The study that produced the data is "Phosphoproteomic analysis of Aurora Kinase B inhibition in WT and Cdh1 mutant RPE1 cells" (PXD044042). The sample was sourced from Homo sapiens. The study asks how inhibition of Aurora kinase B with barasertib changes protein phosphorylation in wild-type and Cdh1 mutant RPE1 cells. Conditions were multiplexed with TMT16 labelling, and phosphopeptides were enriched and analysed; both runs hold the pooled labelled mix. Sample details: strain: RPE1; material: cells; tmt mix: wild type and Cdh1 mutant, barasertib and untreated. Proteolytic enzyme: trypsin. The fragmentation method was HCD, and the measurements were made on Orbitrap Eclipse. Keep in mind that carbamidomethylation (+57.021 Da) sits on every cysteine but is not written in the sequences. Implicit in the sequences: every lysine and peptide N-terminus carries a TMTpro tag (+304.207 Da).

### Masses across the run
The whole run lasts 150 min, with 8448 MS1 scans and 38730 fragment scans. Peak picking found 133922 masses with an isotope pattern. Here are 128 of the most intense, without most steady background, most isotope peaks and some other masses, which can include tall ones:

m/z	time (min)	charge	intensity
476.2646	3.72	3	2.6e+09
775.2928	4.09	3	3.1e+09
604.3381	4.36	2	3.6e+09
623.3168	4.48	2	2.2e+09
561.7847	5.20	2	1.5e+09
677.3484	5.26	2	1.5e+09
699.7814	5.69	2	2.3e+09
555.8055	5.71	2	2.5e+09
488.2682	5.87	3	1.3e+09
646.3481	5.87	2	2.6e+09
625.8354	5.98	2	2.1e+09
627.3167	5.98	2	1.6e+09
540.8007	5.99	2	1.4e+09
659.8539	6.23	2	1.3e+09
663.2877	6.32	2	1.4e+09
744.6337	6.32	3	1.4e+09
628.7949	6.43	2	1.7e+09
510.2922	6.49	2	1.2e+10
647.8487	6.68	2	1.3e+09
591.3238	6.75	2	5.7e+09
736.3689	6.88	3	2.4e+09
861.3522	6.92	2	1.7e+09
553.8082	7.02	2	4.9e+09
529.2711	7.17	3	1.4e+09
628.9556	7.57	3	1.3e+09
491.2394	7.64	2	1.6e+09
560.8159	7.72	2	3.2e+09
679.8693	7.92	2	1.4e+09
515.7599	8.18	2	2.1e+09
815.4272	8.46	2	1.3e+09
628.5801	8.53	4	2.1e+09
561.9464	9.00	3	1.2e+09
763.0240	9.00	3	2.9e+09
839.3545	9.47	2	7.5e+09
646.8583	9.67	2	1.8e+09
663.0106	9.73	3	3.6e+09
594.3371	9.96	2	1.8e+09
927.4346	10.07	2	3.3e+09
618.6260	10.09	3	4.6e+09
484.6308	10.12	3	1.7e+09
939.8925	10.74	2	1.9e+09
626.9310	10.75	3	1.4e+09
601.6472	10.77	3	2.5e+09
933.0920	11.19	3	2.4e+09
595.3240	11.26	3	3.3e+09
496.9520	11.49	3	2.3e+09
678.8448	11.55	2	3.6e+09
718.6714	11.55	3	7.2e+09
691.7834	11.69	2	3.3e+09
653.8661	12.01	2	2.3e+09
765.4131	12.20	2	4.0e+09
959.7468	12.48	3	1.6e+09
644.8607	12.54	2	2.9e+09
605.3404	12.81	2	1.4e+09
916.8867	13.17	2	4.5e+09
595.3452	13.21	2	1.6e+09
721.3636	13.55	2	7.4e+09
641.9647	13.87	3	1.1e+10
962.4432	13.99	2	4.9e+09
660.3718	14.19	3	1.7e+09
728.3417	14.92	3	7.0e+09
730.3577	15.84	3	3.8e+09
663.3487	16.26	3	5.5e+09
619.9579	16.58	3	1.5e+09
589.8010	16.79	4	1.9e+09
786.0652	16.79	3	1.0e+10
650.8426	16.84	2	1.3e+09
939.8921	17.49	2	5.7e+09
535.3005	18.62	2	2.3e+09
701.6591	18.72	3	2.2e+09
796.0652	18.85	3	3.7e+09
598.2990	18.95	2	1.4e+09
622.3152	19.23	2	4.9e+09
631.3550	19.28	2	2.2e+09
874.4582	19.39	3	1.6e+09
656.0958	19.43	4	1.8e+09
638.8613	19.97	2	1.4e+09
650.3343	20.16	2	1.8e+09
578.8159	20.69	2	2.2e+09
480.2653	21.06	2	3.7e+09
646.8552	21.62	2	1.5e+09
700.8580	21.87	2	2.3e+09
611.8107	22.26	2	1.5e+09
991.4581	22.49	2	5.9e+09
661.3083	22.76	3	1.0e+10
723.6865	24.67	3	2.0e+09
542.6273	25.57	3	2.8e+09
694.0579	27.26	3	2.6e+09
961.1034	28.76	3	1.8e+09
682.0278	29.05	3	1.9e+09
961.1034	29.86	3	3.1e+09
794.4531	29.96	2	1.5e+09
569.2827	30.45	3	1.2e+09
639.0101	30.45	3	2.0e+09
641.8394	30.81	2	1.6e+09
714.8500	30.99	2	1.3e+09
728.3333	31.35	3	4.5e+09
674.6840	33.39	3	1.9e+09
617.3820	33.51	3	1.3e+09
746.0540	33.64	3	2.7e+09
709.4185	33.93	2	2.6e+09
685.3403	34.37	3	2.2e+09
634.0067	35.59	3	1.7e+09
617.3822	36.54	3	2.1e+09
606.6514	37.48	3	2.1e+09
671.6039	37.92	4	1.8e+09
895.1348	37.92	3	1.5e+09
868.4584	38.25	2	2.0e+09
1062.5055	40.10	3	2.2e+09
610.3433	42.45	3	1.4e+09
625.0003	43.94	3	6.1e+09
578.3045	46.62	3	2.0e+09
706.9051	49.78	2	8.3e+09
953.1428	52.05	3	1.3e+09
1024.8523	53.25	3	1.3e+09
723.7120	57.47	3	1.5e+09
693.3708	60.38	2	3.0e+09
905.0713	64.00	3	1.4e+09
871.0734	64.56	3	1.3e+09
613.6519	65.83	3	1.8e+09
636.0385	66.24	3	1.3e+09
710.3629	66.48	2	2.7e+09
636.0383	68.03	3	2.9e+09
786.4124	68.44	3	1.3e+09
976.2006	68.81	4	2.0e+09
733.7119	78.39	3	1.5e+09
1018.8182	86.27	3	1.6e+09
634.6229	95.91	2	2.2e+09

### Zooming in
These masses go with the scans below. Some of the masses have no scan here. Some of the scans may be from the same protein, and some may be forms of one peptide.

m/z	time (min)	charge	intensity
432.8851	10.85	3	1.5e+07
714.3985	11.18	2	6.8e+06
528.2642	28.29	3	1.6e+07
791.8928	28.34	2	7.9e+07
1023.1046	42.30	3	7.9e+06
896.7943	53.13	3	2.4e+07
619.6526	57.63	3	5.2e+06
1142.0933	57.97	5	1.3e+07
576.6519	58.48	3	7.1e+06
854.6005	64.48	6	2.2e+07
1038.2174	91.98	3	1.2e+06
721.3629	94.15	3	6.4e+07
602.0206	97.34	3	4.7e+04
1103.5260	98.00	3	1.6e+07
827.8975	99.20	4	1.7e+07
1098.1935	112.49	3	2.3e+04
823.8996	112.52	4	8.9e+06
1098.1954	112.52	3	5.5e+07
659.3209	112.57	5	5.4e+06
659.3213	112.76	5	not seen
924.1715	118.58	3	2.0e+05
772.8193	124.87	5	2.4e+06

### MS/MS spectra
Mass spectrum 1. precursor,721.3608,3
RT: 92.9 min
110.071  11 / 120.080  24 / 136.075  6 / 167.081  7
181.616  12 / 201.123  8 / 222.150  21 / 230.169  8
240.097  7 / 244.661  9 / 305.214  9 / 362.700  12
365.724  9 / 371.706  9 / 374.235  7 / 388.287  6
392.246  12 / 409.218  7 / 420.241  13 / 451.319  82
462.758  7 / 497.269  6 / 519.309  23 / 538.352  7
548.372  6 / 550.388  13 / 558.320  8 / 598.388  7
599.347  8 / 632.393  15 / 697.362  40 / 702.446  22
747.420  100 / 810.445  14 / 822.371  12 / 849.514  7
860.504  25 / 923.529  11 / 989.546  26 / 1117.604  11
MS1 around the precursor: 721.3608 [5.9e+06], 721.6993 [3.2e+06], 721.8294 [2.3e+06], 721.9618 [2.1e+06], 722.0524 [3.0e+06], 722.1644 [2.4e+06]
Peptide call: DVLDIEQFS[Phospho]T[Phospho]VK
Probability: 99%
What each peak is:
mz,ion
747.420,b4
451.319,y1
989.546,b6
860.504,b5
120.080,imm(F)
519.309,b2
632.393,b3
550.388,y2
420.241,b1
392.246,a1
1117.604,b7
305.214,whole tag

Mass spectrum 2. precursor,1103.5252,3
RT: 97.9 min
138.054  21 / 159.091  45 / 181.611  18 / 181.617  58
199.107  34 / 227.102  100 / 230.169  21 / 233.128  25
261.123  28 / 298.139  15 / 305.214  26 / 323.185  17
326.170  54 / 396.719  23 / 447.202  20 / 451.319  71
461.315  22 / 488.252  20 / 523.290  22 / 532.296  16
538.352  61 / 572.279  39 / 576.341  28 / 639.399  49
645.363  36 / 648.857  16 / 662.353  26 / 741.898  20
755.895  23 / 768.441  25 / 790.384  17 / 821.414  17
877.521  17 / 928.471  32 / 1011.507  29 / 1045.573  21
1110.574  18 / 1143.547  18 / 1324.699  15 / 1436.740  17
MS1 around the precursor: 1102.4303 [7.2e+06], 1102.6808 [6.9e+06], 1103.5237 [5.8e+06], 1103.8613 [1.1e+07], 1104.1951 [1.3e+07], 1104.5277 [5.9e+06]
Peptide call: RDS[Phospho]FIGTPYWMAPEVVM[Oxidation]CETSK
Probability: 65%
Runners-up: RDS[Phospho]FIGTPYWM[Oxidation]APEVVMCETSK (30%)
These differ only in where the modification sits.
What each peak is (best match):
mz,ion
227.102,internal-PE
451.319,y1
538.352,y2
326.170,internal-PEV
639.399,y3
159.091,imm(W)
572.279,b7-H2O++
645.363,b3-H3PO4
199.107,internal-TP
928.471,y5
1011.507,y6-CH4SO
261.123,internal-PY
576.341,b2
662.353,b9-H3PO4++
305.214,whole tag
233.128,internal-PY-CO
768.441,y4
396.719,b4-H3PO4++
461.315,b1
447.202,internal-PYW
1143.547,b7-H2O
1110.574,y7-CH4SO
323.185,b3-H3PO4++
532.296,b7-H3PO4++
298.139,internal-APE

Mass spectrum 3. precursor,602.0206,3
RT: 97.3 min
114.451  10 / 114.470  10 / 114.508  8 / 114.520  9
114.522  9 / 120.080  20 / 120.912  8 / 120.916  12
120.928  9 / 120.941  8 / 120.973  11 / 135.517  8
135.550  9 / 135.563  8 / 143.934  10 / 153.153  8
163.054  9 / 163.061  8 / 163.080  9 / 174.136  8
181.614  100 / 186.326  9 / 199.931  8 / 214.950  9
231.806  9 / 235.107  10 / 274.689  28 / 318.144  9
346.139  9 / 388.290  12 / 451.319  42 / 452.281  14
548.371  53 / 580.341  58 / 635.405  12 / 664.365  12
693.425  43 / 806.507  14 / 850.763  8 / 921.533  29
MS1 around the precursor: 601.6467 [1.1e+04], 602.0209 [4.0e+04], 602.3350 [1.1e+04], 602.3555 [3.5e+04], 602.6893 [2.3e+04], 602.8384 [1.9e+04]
Peptide call: FQILDFTSPK
Probability: 99%
What each peak is:
mz,ion
580.341,b2
548.371,y2
693.425,b3
451.319,y1
921.533,b5
274.689,y2++
120.080,imm(F)
452.281,b1
806.507,b4
635.405,y3

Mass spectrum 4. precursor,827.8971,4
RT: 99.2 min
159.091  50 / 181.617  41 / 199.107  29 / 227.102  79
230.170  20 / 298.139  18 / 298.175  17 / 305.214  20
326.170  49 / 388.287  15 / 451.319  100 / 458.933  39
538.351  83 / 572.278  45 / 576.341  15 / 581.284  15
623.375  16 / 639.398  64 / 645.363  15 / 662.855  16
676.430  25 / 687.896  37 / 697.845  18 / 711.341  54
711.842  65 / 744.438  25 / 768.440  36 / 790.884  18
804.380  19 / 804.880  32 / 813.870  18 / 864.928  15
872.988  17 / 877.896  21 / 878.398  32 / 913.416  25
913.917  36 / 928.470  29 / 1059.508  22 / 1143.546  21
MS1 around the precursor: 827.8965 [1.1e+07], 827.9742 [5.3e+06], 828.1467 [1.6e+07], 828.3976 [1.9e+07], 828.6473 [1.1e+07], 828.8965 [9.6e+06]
Peptide call: RDSFIGT[Phospho]PYWM[Oxidation]APEVVMCETSK
Probability: 80%
Runners-up: RDS[Phospho]FIGTPYWM[Oxidation]APEVVMCETSK (15%)
These differ only in where the modification sits.
What each peak is (best match):
mz,ion
451.319,y1
538.351,y2
227.102,internal-PE
711.842,b9++ isotope
639.398,y3
711.341,b9++
159.091,imm(W)
326.170,internal-PEV
572.278,b7-H2O++
913.917,b12++ isotope
768.440,y4
878.398,b11++ isotope
804.880,b10++ isotope
928.470,y5
199.107,internal-PE-CO
913.416,b12++
1059.508,y6
877.896,b11++
1143.546,b7-H2O
305.214,whole tag
804.380,b10++
298.139,internal-APE
576.341,b2
645.363,b3-H2O
581.284,b7++

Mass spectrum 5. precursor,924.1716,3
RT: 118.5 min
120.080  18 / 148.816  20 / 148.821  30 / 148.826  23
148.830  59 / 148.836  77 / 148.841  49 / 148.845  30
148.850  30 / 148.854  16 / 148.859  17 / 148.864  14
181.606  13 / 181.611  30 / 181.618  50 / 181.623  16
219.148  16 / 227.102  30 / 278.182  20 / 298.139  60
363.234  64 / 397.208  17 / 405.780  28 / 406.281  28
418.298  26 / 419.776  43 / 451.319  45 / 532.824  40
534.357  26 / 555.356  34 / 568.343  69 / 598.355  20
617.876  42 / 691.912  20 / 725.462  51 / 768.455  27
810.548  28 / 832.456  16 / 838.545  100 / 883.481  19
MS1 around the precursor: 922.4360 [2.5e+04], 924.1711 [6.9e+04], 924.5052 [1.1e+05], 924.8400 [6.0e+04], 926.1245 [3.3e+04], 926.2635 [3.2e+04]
Peptide call: LHLGIPEAVFVEDVDSFM[Oxidation]K
Probability: 99%
What each peak is:
mz,ion
838.545,b5
568.343,b8++
363.234,b4++
298.139,internal-PEA
725.462,b4
451.319,y1
419.776,b5++
617.876,b9++
532.824,b7++
555.356,b2
227.102,internal-PE
810.548,a5
768.455,y4-CH4SO
534.357,y2-CH4SO
418.298,b1
278.182,b2++
598.355,y2
883.481,y5-CH4SO
120.080,imm(F)
397.208,internal-GIPE
832.456,y4

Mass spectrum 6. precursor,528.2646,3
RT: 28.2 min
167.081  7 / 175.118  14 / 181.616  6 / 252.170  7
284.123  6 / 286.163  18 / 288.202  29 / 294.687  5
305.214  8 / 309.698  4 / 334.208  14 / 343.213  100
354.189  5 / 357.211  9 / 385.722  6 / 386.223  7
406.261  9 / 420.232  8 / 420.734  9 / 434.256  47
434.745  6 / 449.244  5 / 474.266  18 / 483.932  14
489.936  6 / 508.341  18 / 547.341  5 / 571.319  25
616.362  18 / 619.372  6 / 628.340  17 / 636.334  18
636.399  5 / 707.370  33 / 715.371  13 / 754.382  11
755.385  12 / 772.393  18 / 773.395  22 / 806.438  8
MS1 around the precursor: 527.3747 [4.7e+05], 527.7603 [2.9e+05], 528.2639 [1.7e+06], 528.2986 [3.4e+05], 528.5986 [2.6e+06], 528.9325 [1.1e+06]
Peptide call: EIS[Phospho]PGSGPGEIR
Probability: 99%
What each peak is:
mz,ion
434.256,b1
288.202,y2
571.319,y5
772.393,y8
616.362,b3-H3PO4
286.163,y5++
474.266,y4
628.340,y6
175.118,y1
715.371,y7
754.382,y8-H2O
406.261,a1
305.214,whole tag
284.123,internal-PGE
547.341,b2

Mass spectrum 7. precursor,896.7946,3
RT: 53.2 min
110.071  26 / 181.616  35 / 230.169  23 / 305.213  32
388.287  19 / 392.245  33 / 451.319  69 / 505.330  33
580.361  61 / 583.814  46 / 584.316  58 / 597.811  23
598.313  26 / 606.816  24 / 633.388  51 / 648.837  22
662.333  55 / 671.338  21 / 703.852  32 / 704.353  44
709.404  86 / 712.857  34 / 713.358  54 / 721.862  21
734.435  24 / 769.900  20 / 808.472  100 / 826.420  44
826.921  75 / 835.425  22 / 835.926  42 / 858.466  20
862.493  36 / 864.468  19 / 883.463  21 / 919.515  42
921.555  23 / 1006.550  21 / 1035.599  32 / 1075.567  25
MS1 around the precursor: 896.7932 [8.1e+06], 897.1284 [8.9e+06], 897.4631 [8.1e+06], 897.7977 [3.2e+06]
Peptide call: SLQTQGSS[Phospho]HETLNIVEEK
Probability: 95%
What each peak is:
mz,ion
808.472,y4
709.404,y3
451.319,y1
580.361,y2
633.388,b3
919.515,b6
835.926,b13-H3PO4++ isotope
862.493,b5
392.245,b1
505.330,b2
305.213,whole tag
1035.599,y6
110.071,imm(H)
1075.567,b8-H3PO4
606.816,b9-H3PO4++
734.435,b4
921.555,y5
835.425,b13-H3PO4++
671.338,b10-H3PO4++
1006.550,b7
721.862,b11-H3PO4++

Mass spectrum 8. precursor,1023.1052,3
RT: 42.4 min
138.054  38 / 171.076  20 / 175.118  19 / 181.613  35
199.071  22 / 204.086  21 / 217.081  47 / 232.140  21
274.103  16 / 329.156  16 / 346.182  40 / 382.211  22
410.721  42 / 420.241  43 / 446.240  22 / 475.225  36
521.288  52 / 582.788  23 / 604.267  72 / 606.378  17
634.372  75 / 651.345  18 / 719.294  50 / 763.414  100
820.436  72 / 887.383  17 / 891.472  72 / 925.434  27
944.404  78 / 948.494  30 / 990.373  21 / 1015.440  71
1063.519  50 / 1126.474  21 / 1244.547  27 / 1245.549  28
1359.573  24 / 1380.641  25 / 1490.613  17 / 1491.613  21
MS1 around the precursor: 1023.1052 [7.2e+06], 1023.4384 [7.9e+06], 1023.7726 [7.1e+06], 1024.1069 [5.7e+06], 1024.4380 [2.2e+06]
Peptide call: DTLEGAGDTSEVMDTQAGS[Phospho]VDEENGR
Probability: 99%
What each peak is:
mz,ion
763.414,b4
944.404,y9-H3PO4
634.372,b3
820.436,b5
891.472,b6
604.267,y5
1015.440,y10-H3PO4
521.288,b2
719.294,y6
1063.519,b8
217.081,internal-DT
420.241,b1
346.182,y3
475.225,y4
948.494,b7
1245.549,y12-H3PO4 isotope
1244.547,y12-H3PO4
1380.641,b11
1359.573,y13-H3PO4
199.071,internal-DT-H2O
1491.613,y14-H3PO4 isotope
232.140,y2
175.118,y1
606.378,a3
1490.613,y14-H3PO4
887.383,y8-H3PO4
274.103,internal-GDT
329.156,y3-NH3

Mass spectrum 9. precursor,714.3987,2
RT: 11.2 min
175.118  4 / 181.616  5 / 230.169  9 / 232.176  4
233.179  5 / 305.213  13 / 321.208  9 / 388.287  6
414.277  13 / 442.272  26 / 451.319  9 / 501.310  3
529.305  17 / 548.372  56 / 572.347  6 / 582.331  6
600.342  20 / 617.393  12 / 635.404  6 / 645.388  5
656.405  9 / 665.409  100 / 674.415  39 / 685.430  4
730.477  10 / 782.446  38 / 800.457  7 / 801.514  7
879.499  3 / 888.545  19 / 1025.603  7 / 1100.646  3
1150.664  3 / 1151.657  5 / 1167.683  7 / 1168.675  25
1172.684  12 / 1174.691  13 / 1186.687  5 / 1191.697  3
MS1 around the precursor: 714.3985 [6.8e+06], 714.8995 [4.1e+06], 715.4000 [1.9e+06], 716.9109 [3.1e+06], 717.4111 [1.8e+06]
Peptide call: HSAIS[Phospho]PK
Probability: 99%
What each peak is:
mz,ion
665.409,parent-H3PO4++
548.372,y2
782.446,b5-H3PO4
442.272,b1
600.342,b3
888.545,y6-H3PO4
529.305,b2
305.213,whole tag
414.277,a1
617.393,y3-H3PO4
730.477,y4-H3PO4
451.319,y1
801.514,y5-H3PO4
572.347,a3
582.331,b3-H2O
879.499,b6-H3PO4
501.310,a2

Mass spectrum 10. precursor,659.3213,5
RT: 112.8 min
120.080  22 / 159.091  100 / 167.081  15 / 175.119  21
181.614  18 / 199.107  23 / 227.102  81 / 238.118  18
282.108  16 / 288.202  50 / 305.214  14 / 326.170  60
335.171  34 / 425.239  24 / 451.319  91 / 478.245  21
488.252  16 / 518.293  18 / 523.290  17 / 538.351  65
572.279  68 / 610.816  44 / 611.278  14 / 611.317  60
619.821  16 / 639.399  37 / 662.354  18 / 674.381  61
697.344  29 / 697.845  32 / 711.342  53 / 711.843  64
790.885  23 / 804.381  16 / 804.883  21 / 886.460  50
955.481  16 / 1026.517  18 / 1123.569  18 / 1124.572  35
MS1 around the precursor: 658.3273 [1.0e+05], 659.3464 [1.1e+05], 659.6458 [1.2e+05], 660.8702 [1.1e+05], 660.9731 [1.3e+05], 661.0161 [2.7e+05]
Peptide call: RDSFIGT[Phospho]PYWMAPEVVMCETSK
Probability: 50%
Runners-up: RDSFIGTPY[Phospho]WMAPEVVMCETSK (5%); another sequence or form (45%)
These differ only in where the modification sits.
What each peak is (best match):
mz,ion
159.091,imm(W)
451.319,y1
572.279,b7-H2O++
538.351,y2
711.843,b9++ isotope
326.170,internal-PEV
711.342,b9++
639.399,y3
425.239,internal-PEVV
120.080,imm(F)
804.883,b10++ isotope
662.354,b9-H3PO4++
804.381,b10++
305.214,whole tag

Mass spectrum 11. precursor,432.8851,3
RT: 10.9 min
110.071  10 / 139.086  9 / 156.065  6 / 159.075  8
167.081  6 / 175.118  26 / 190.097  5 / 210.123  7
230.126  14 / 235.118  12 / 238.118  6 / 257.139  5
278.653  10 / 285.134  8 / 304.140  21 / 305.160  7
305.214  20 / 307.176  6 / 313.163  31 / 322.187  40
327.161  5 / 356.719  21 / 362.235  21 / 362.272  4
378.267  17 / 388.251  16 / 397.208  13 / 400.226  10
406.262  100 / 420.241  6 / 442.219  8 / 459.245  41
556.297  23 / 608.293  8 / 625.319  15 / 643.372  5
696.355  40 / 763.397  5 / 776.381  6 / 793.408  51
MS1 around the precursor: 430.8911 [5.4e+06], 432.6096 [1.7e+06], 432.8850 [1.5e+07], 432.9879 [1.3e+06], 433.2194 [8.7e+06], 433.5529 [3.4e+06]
Peptide call: TPAS[Phospho]PHFR
Probability: 99%
What each peak is:
mz,ion
406.262,b1
793.408,y7-H3PO4
459.245,y3
696.355,y6-H3PO4
322.187,y2
313.163,y5-H3PO4++
175.118,y1
556.297,y4
305.214,whole tag
378.267,a1
625.319,y5-H3PO4
230.126,y3++
397.208,y7-H3PO4++
235.118,internal-PH
278.653,y4++
110.071,imm(H)
400.226,parent-H3PO4+++
442.219,y3-NH3
285.134,internal-HF
305.160,y2-NH3
643.372,b4-H3PO4
257.139,internal-HF-CO

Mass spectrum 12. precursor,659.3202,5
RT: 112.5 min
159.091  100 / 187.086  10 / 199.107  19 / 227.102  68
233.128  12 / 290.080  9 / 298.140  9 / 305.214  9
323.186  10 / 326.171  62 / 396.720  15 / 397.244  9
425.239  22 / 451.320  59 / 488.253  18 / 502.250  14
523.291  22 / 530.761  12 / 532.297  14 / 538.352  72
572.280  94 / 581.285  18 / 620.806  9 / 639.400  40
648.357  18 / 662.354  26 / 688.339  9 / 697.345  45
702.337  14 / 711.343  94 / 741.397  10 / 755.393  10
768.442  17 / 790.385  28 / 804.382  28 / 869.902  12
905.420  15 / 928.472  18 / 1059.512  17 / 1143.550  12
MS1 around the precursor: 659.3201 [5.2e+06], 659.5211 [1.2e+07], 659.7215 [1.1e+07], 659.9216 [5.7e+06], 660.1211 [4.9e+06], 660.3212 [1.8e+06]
Peptide call: RDS[Phospho]FIGTPYWMAPEVVMCETSK
Probability: 99%
What each peak is:
mz,ion
159.091,imm(W)
711.343,b9++
572.280,b7-H2O++
538.352,y2
227.102,internal-PE
326.171,internal-PEV
451.320,y1
639.400,y3
804.382,b10++
662.354,b9-H3PO4++
425.239,internal-PEVV
199.107,internal-TP
928.472,y5
581.285,b7++
1059.512,y6
768.442,y4
396.720,b4-H3PO4++
905.420,b12++
532.297,b7-H3PO4++
702.337,b9-H2O++
502.250,b5++
869.902,b11++
1143.550,b7-H2O
530.761,b6++
323.186,b3-H3PO4++
755.393,b10-H3PO4++
620.806,b8-H2O++
290.080,internal-CE
298.140,internal-APE
305.214,whole tag

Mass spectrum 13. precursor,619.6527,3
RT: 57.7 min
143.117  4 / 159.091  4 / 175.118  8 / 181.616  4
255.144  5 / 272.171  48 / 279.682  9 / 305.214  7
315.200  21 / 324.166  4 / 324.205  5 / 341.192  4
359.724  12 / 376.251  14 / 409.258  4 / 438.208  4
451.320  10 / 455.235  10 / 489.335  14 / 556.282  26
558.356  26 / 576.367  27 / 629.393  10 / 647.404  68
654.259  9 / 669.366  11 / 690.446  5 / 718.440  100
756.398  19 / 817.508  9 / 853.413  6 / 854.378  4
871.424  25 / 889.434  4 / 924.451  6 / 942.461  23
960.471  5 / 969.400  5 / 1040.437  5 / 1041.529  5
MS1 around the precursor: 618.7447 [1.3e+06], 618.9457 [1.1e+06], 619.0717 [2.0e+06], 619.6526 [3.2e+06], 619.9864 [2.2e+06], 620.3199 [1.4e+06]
Peptide call: ALSAAVADSLTNS[Phospho]PR
Probability: 99%
What each peak is:
mz,ion
718.440,b5
647.404,b4
272.171,y2
576.367,b3
558.356,b3-H2O
556.282,y5-H3PO4
871.424,y8-H3PO4
942.461,y9-H3PO4
756.398,y7-H3PO4
376.251,b1
489.335,b2
669.366,y6-H3PO4
455.235,y4-H3PO4
629.393,b4-H2O
817.508,b6
654.259,y5
175.118,y1
305.214,whole tag
690.446,a5
1040.437,y9
969.400,y8
255.144,y2-NH3
1041.529,y10-H3PO4
854.378,y7
341.192,y3-H3PO4

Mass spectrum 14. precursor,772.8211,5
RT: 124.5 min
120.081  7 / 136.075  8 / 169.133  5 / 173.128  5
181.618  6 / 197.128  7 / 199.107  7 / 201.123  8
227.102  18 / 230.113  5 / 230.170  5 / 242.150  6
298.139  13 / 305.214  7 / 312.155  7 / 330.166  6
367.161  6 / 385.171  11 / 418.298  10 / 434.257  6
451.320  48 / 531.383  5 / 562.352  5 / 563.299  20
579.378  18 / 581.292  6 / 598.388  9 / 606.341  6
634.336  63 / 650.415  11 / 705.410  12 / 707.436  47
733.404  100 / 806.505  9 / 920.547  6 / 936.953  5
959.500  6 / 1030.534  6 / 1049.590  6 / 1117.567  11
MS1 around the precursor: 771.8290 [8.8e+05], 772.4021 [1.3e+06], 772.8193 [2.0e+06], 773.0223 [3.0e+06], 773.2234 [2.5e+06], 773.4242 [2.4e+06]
Peptide call: EEAVPEASPVTQAGASVITVETVIQENVGAQK
Probability: 90%
What each peak is:
mz,ion
733.404,b4
634.336,b3
451.320,y1
707.436,y4
563.299,b2
227.102,internal-PE
579.378,y2
298.139,internal-PEA
705.410,a4
1117.567,b8
650.415,y3
385.171,internal-PEAS
806.505,y5
201.123,internal-VT
199.107,internal-PE-CO
305.214,whole tag
197.128,internal-VP
312.155,internal-TVE-H2O
1049.590,y7
1030.534,b7
920.547,y6
330.166,internal-TVE
434.257,b1
606.341,a3
581.292,internal-PEASPV
242.150,internal-IQ
959.500,b6
562.352,y2-NH3
173.128,internal-VT-CO
230.113,internal-TQ
169.133,internal-VP-CO

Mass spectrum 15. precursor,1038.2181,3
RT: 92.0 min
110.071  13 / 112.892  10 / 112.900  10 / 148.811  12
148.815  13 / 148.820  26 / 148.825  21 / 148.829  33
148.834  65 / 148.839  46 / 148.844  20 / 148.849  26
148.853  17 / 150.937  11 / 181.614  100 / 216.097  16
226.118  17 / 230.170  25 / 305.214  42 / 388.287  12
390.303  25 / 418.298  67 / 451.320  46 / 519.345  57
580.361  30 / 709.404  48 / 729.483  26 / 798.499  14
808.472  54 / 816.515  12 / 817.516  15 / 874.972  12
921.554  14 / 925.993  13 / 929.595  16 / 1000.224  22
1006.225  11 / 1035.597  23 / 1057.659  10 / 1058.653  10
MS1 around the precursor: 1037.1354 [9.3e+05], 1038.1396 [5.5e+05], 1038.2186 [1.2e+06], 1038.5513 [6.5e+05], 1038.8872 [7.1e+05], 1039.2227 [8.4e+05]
Peptide call: ITPLSLQTQGSS[Phospho]HETLNIVEEK
Probability: 30%
Runners-up: ITPLSLQTQGSSHET[Phospho]LNIVEEK (25%); ITPLSLQTQGS[Phospho]SHETLNIVEEK (25%); ITPLSLQT[Phospho]QGSSHETLNIVEEK (20%)
These differ only in where the modification sits.
What each peak is (best match):
mz,ion
418.298,b1
519.345,b2
808.472,y4
709.404,y3
451.320,y1
305.214,whole tag
580.361,y2
729.483,b4
390.303,a1
1035.597,y6
929.595,b6
798.499,b5-H2O
921.554,y5
110.071,imm(H)
816.515,b5
1058.653,b7 isotope
1057.659,b7

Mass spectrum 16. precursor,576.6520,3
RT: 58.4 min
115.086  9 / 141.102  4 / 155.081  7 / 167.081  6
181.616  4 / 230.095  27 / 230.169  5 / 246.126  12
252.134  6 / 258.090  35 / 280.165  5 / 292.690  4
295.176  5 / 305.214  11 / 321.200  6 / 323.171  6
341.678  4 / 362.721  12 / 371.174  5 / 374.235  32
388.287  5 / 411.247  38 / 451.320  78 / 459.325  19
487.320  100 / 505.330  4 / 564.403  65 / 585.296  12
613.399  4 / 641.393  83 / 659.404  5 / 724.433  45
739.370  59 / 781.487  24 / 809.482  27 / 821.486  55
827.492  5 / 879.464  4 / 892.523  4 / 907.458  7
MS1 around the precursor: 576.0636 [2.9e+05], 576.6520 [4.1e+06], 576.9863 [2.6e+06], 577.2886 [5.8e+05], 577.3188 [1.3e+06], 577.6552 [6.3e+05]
Peptide call: S[Phospho]LPGPAPCLK
Probability: 99%
What each peak is:
mz,ion
487.320,b2-H3PO4
641.393,b4-H3PO4
451.320,y1
564.403,y2
739.370,b4
821.486,y4
724.433,y3
411.247,y4++
258.090,internal-PC
809.482,b6-H3PO4
230.095,internal-PC-CO
585.296,b2
362.721,y3++
305.214,whole tag
907.458,b6
155.081,internal-PG
323.171,internal-PGPA
252.134,internal-PGP
371.174,internal-PCL
879.464,a6
892.523,y5

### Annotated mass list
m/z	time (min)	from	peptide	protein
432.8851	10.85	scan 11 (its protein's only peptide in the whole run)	TPAS[Phospho]PHFR	PML (rests on one peptide)
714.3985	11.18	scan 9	HSAIS[Phospho]PK	ZC3H8
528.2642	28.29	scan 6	EIS[Phospho]PGSGPGEIR	EPB41L2
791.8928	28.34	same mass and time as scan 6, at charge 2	EIS[Phospho]PGSGPGEIR	EPB41L2
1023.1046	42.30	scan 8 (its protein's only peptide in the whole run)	DTLEGAGDTSEVMDTQAGS[Phospho]VDEENGR	ASH2L (rests on one peptide)
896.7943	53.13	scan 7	SLQTQGSS[Phospho]HETLNIVEEK	EPB41L2
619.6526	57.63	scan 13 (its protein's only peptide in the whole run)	ALSAAVADSLTNS[Phospho]PR	GSE1 (rests on one peptide)
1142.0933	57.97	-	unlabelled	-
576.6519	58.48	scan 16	S[Phospho]LPGPAPCLK	AMPD2
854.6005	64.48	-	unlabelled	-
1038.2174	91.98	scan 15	ITPLSLQTQGSS[Phospho]HETLNIVEEK (site uncertain)	EPB41L2
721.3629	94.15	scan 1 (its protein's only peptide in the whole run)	DVLDIEQFS[Phospho]T[Phospho]VK	GRK5 (or a close relative) (rests on one peptide)
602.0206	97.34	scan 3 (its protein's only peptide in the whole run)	FQILDFTSPK	MRPL1 (rests on one peptide)
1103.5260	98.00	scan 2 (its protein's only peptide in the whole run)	RDS[Phospho]FIGTPYWMAPEVVM[Oxidation]CETSK (site uncertain)	SLK (rests on one peptide)
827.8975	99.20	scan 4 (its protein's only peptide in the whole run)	RDSFIGT[Phospho]PYWM[Oxidation]APEVVMCETSK (site uncertain)	SLK (rests on one peptide)
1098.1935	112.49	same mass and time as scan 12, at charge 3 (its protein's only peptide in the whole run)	RDS[Phospho]FIGTPYWMAPEVVMCETSK	SLK (rests on one peptide)
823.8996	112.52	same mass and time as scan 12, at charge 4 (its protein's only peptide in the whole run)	RDS[Phospho]FIGTPYWMAPEVVMCETSK	SLK (rests on one peptide)
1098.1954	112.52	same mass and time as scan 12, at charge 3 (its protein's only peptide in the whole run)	RDS[Phospho]FIGTPYWMAPEVVMCETSK	SLK (rests on one peptide)
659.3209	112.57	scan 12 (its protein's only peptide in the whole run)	RDS[Phospho]FIGTPYWMAPEVVMCETSK	SLK (rests on one peptide)
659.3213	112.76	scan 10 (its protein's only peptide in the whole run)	RDSFIGT[Phospho]PYWMAPEVVMCETSK (uncertain)	SLK, if the peptide is right (rests on one peptide)
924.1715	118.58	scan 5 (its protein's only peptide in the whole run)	LHLGIPEAVFVEDVDSFM[Oxidation]K	VBP1 (rests on one peptide)
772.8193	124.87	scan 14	EEAVPEASPVTQAGASVITVETVIQENVGAQK	EPB41L2

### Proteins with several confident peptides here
- Scans 6, 7, 14 and 15: 4 peptides of Band 4.1-like protein 2 (EPB41L2, O43491). These scans cover residues 672-693, 713-724 and 791-822 of its 1005 residues.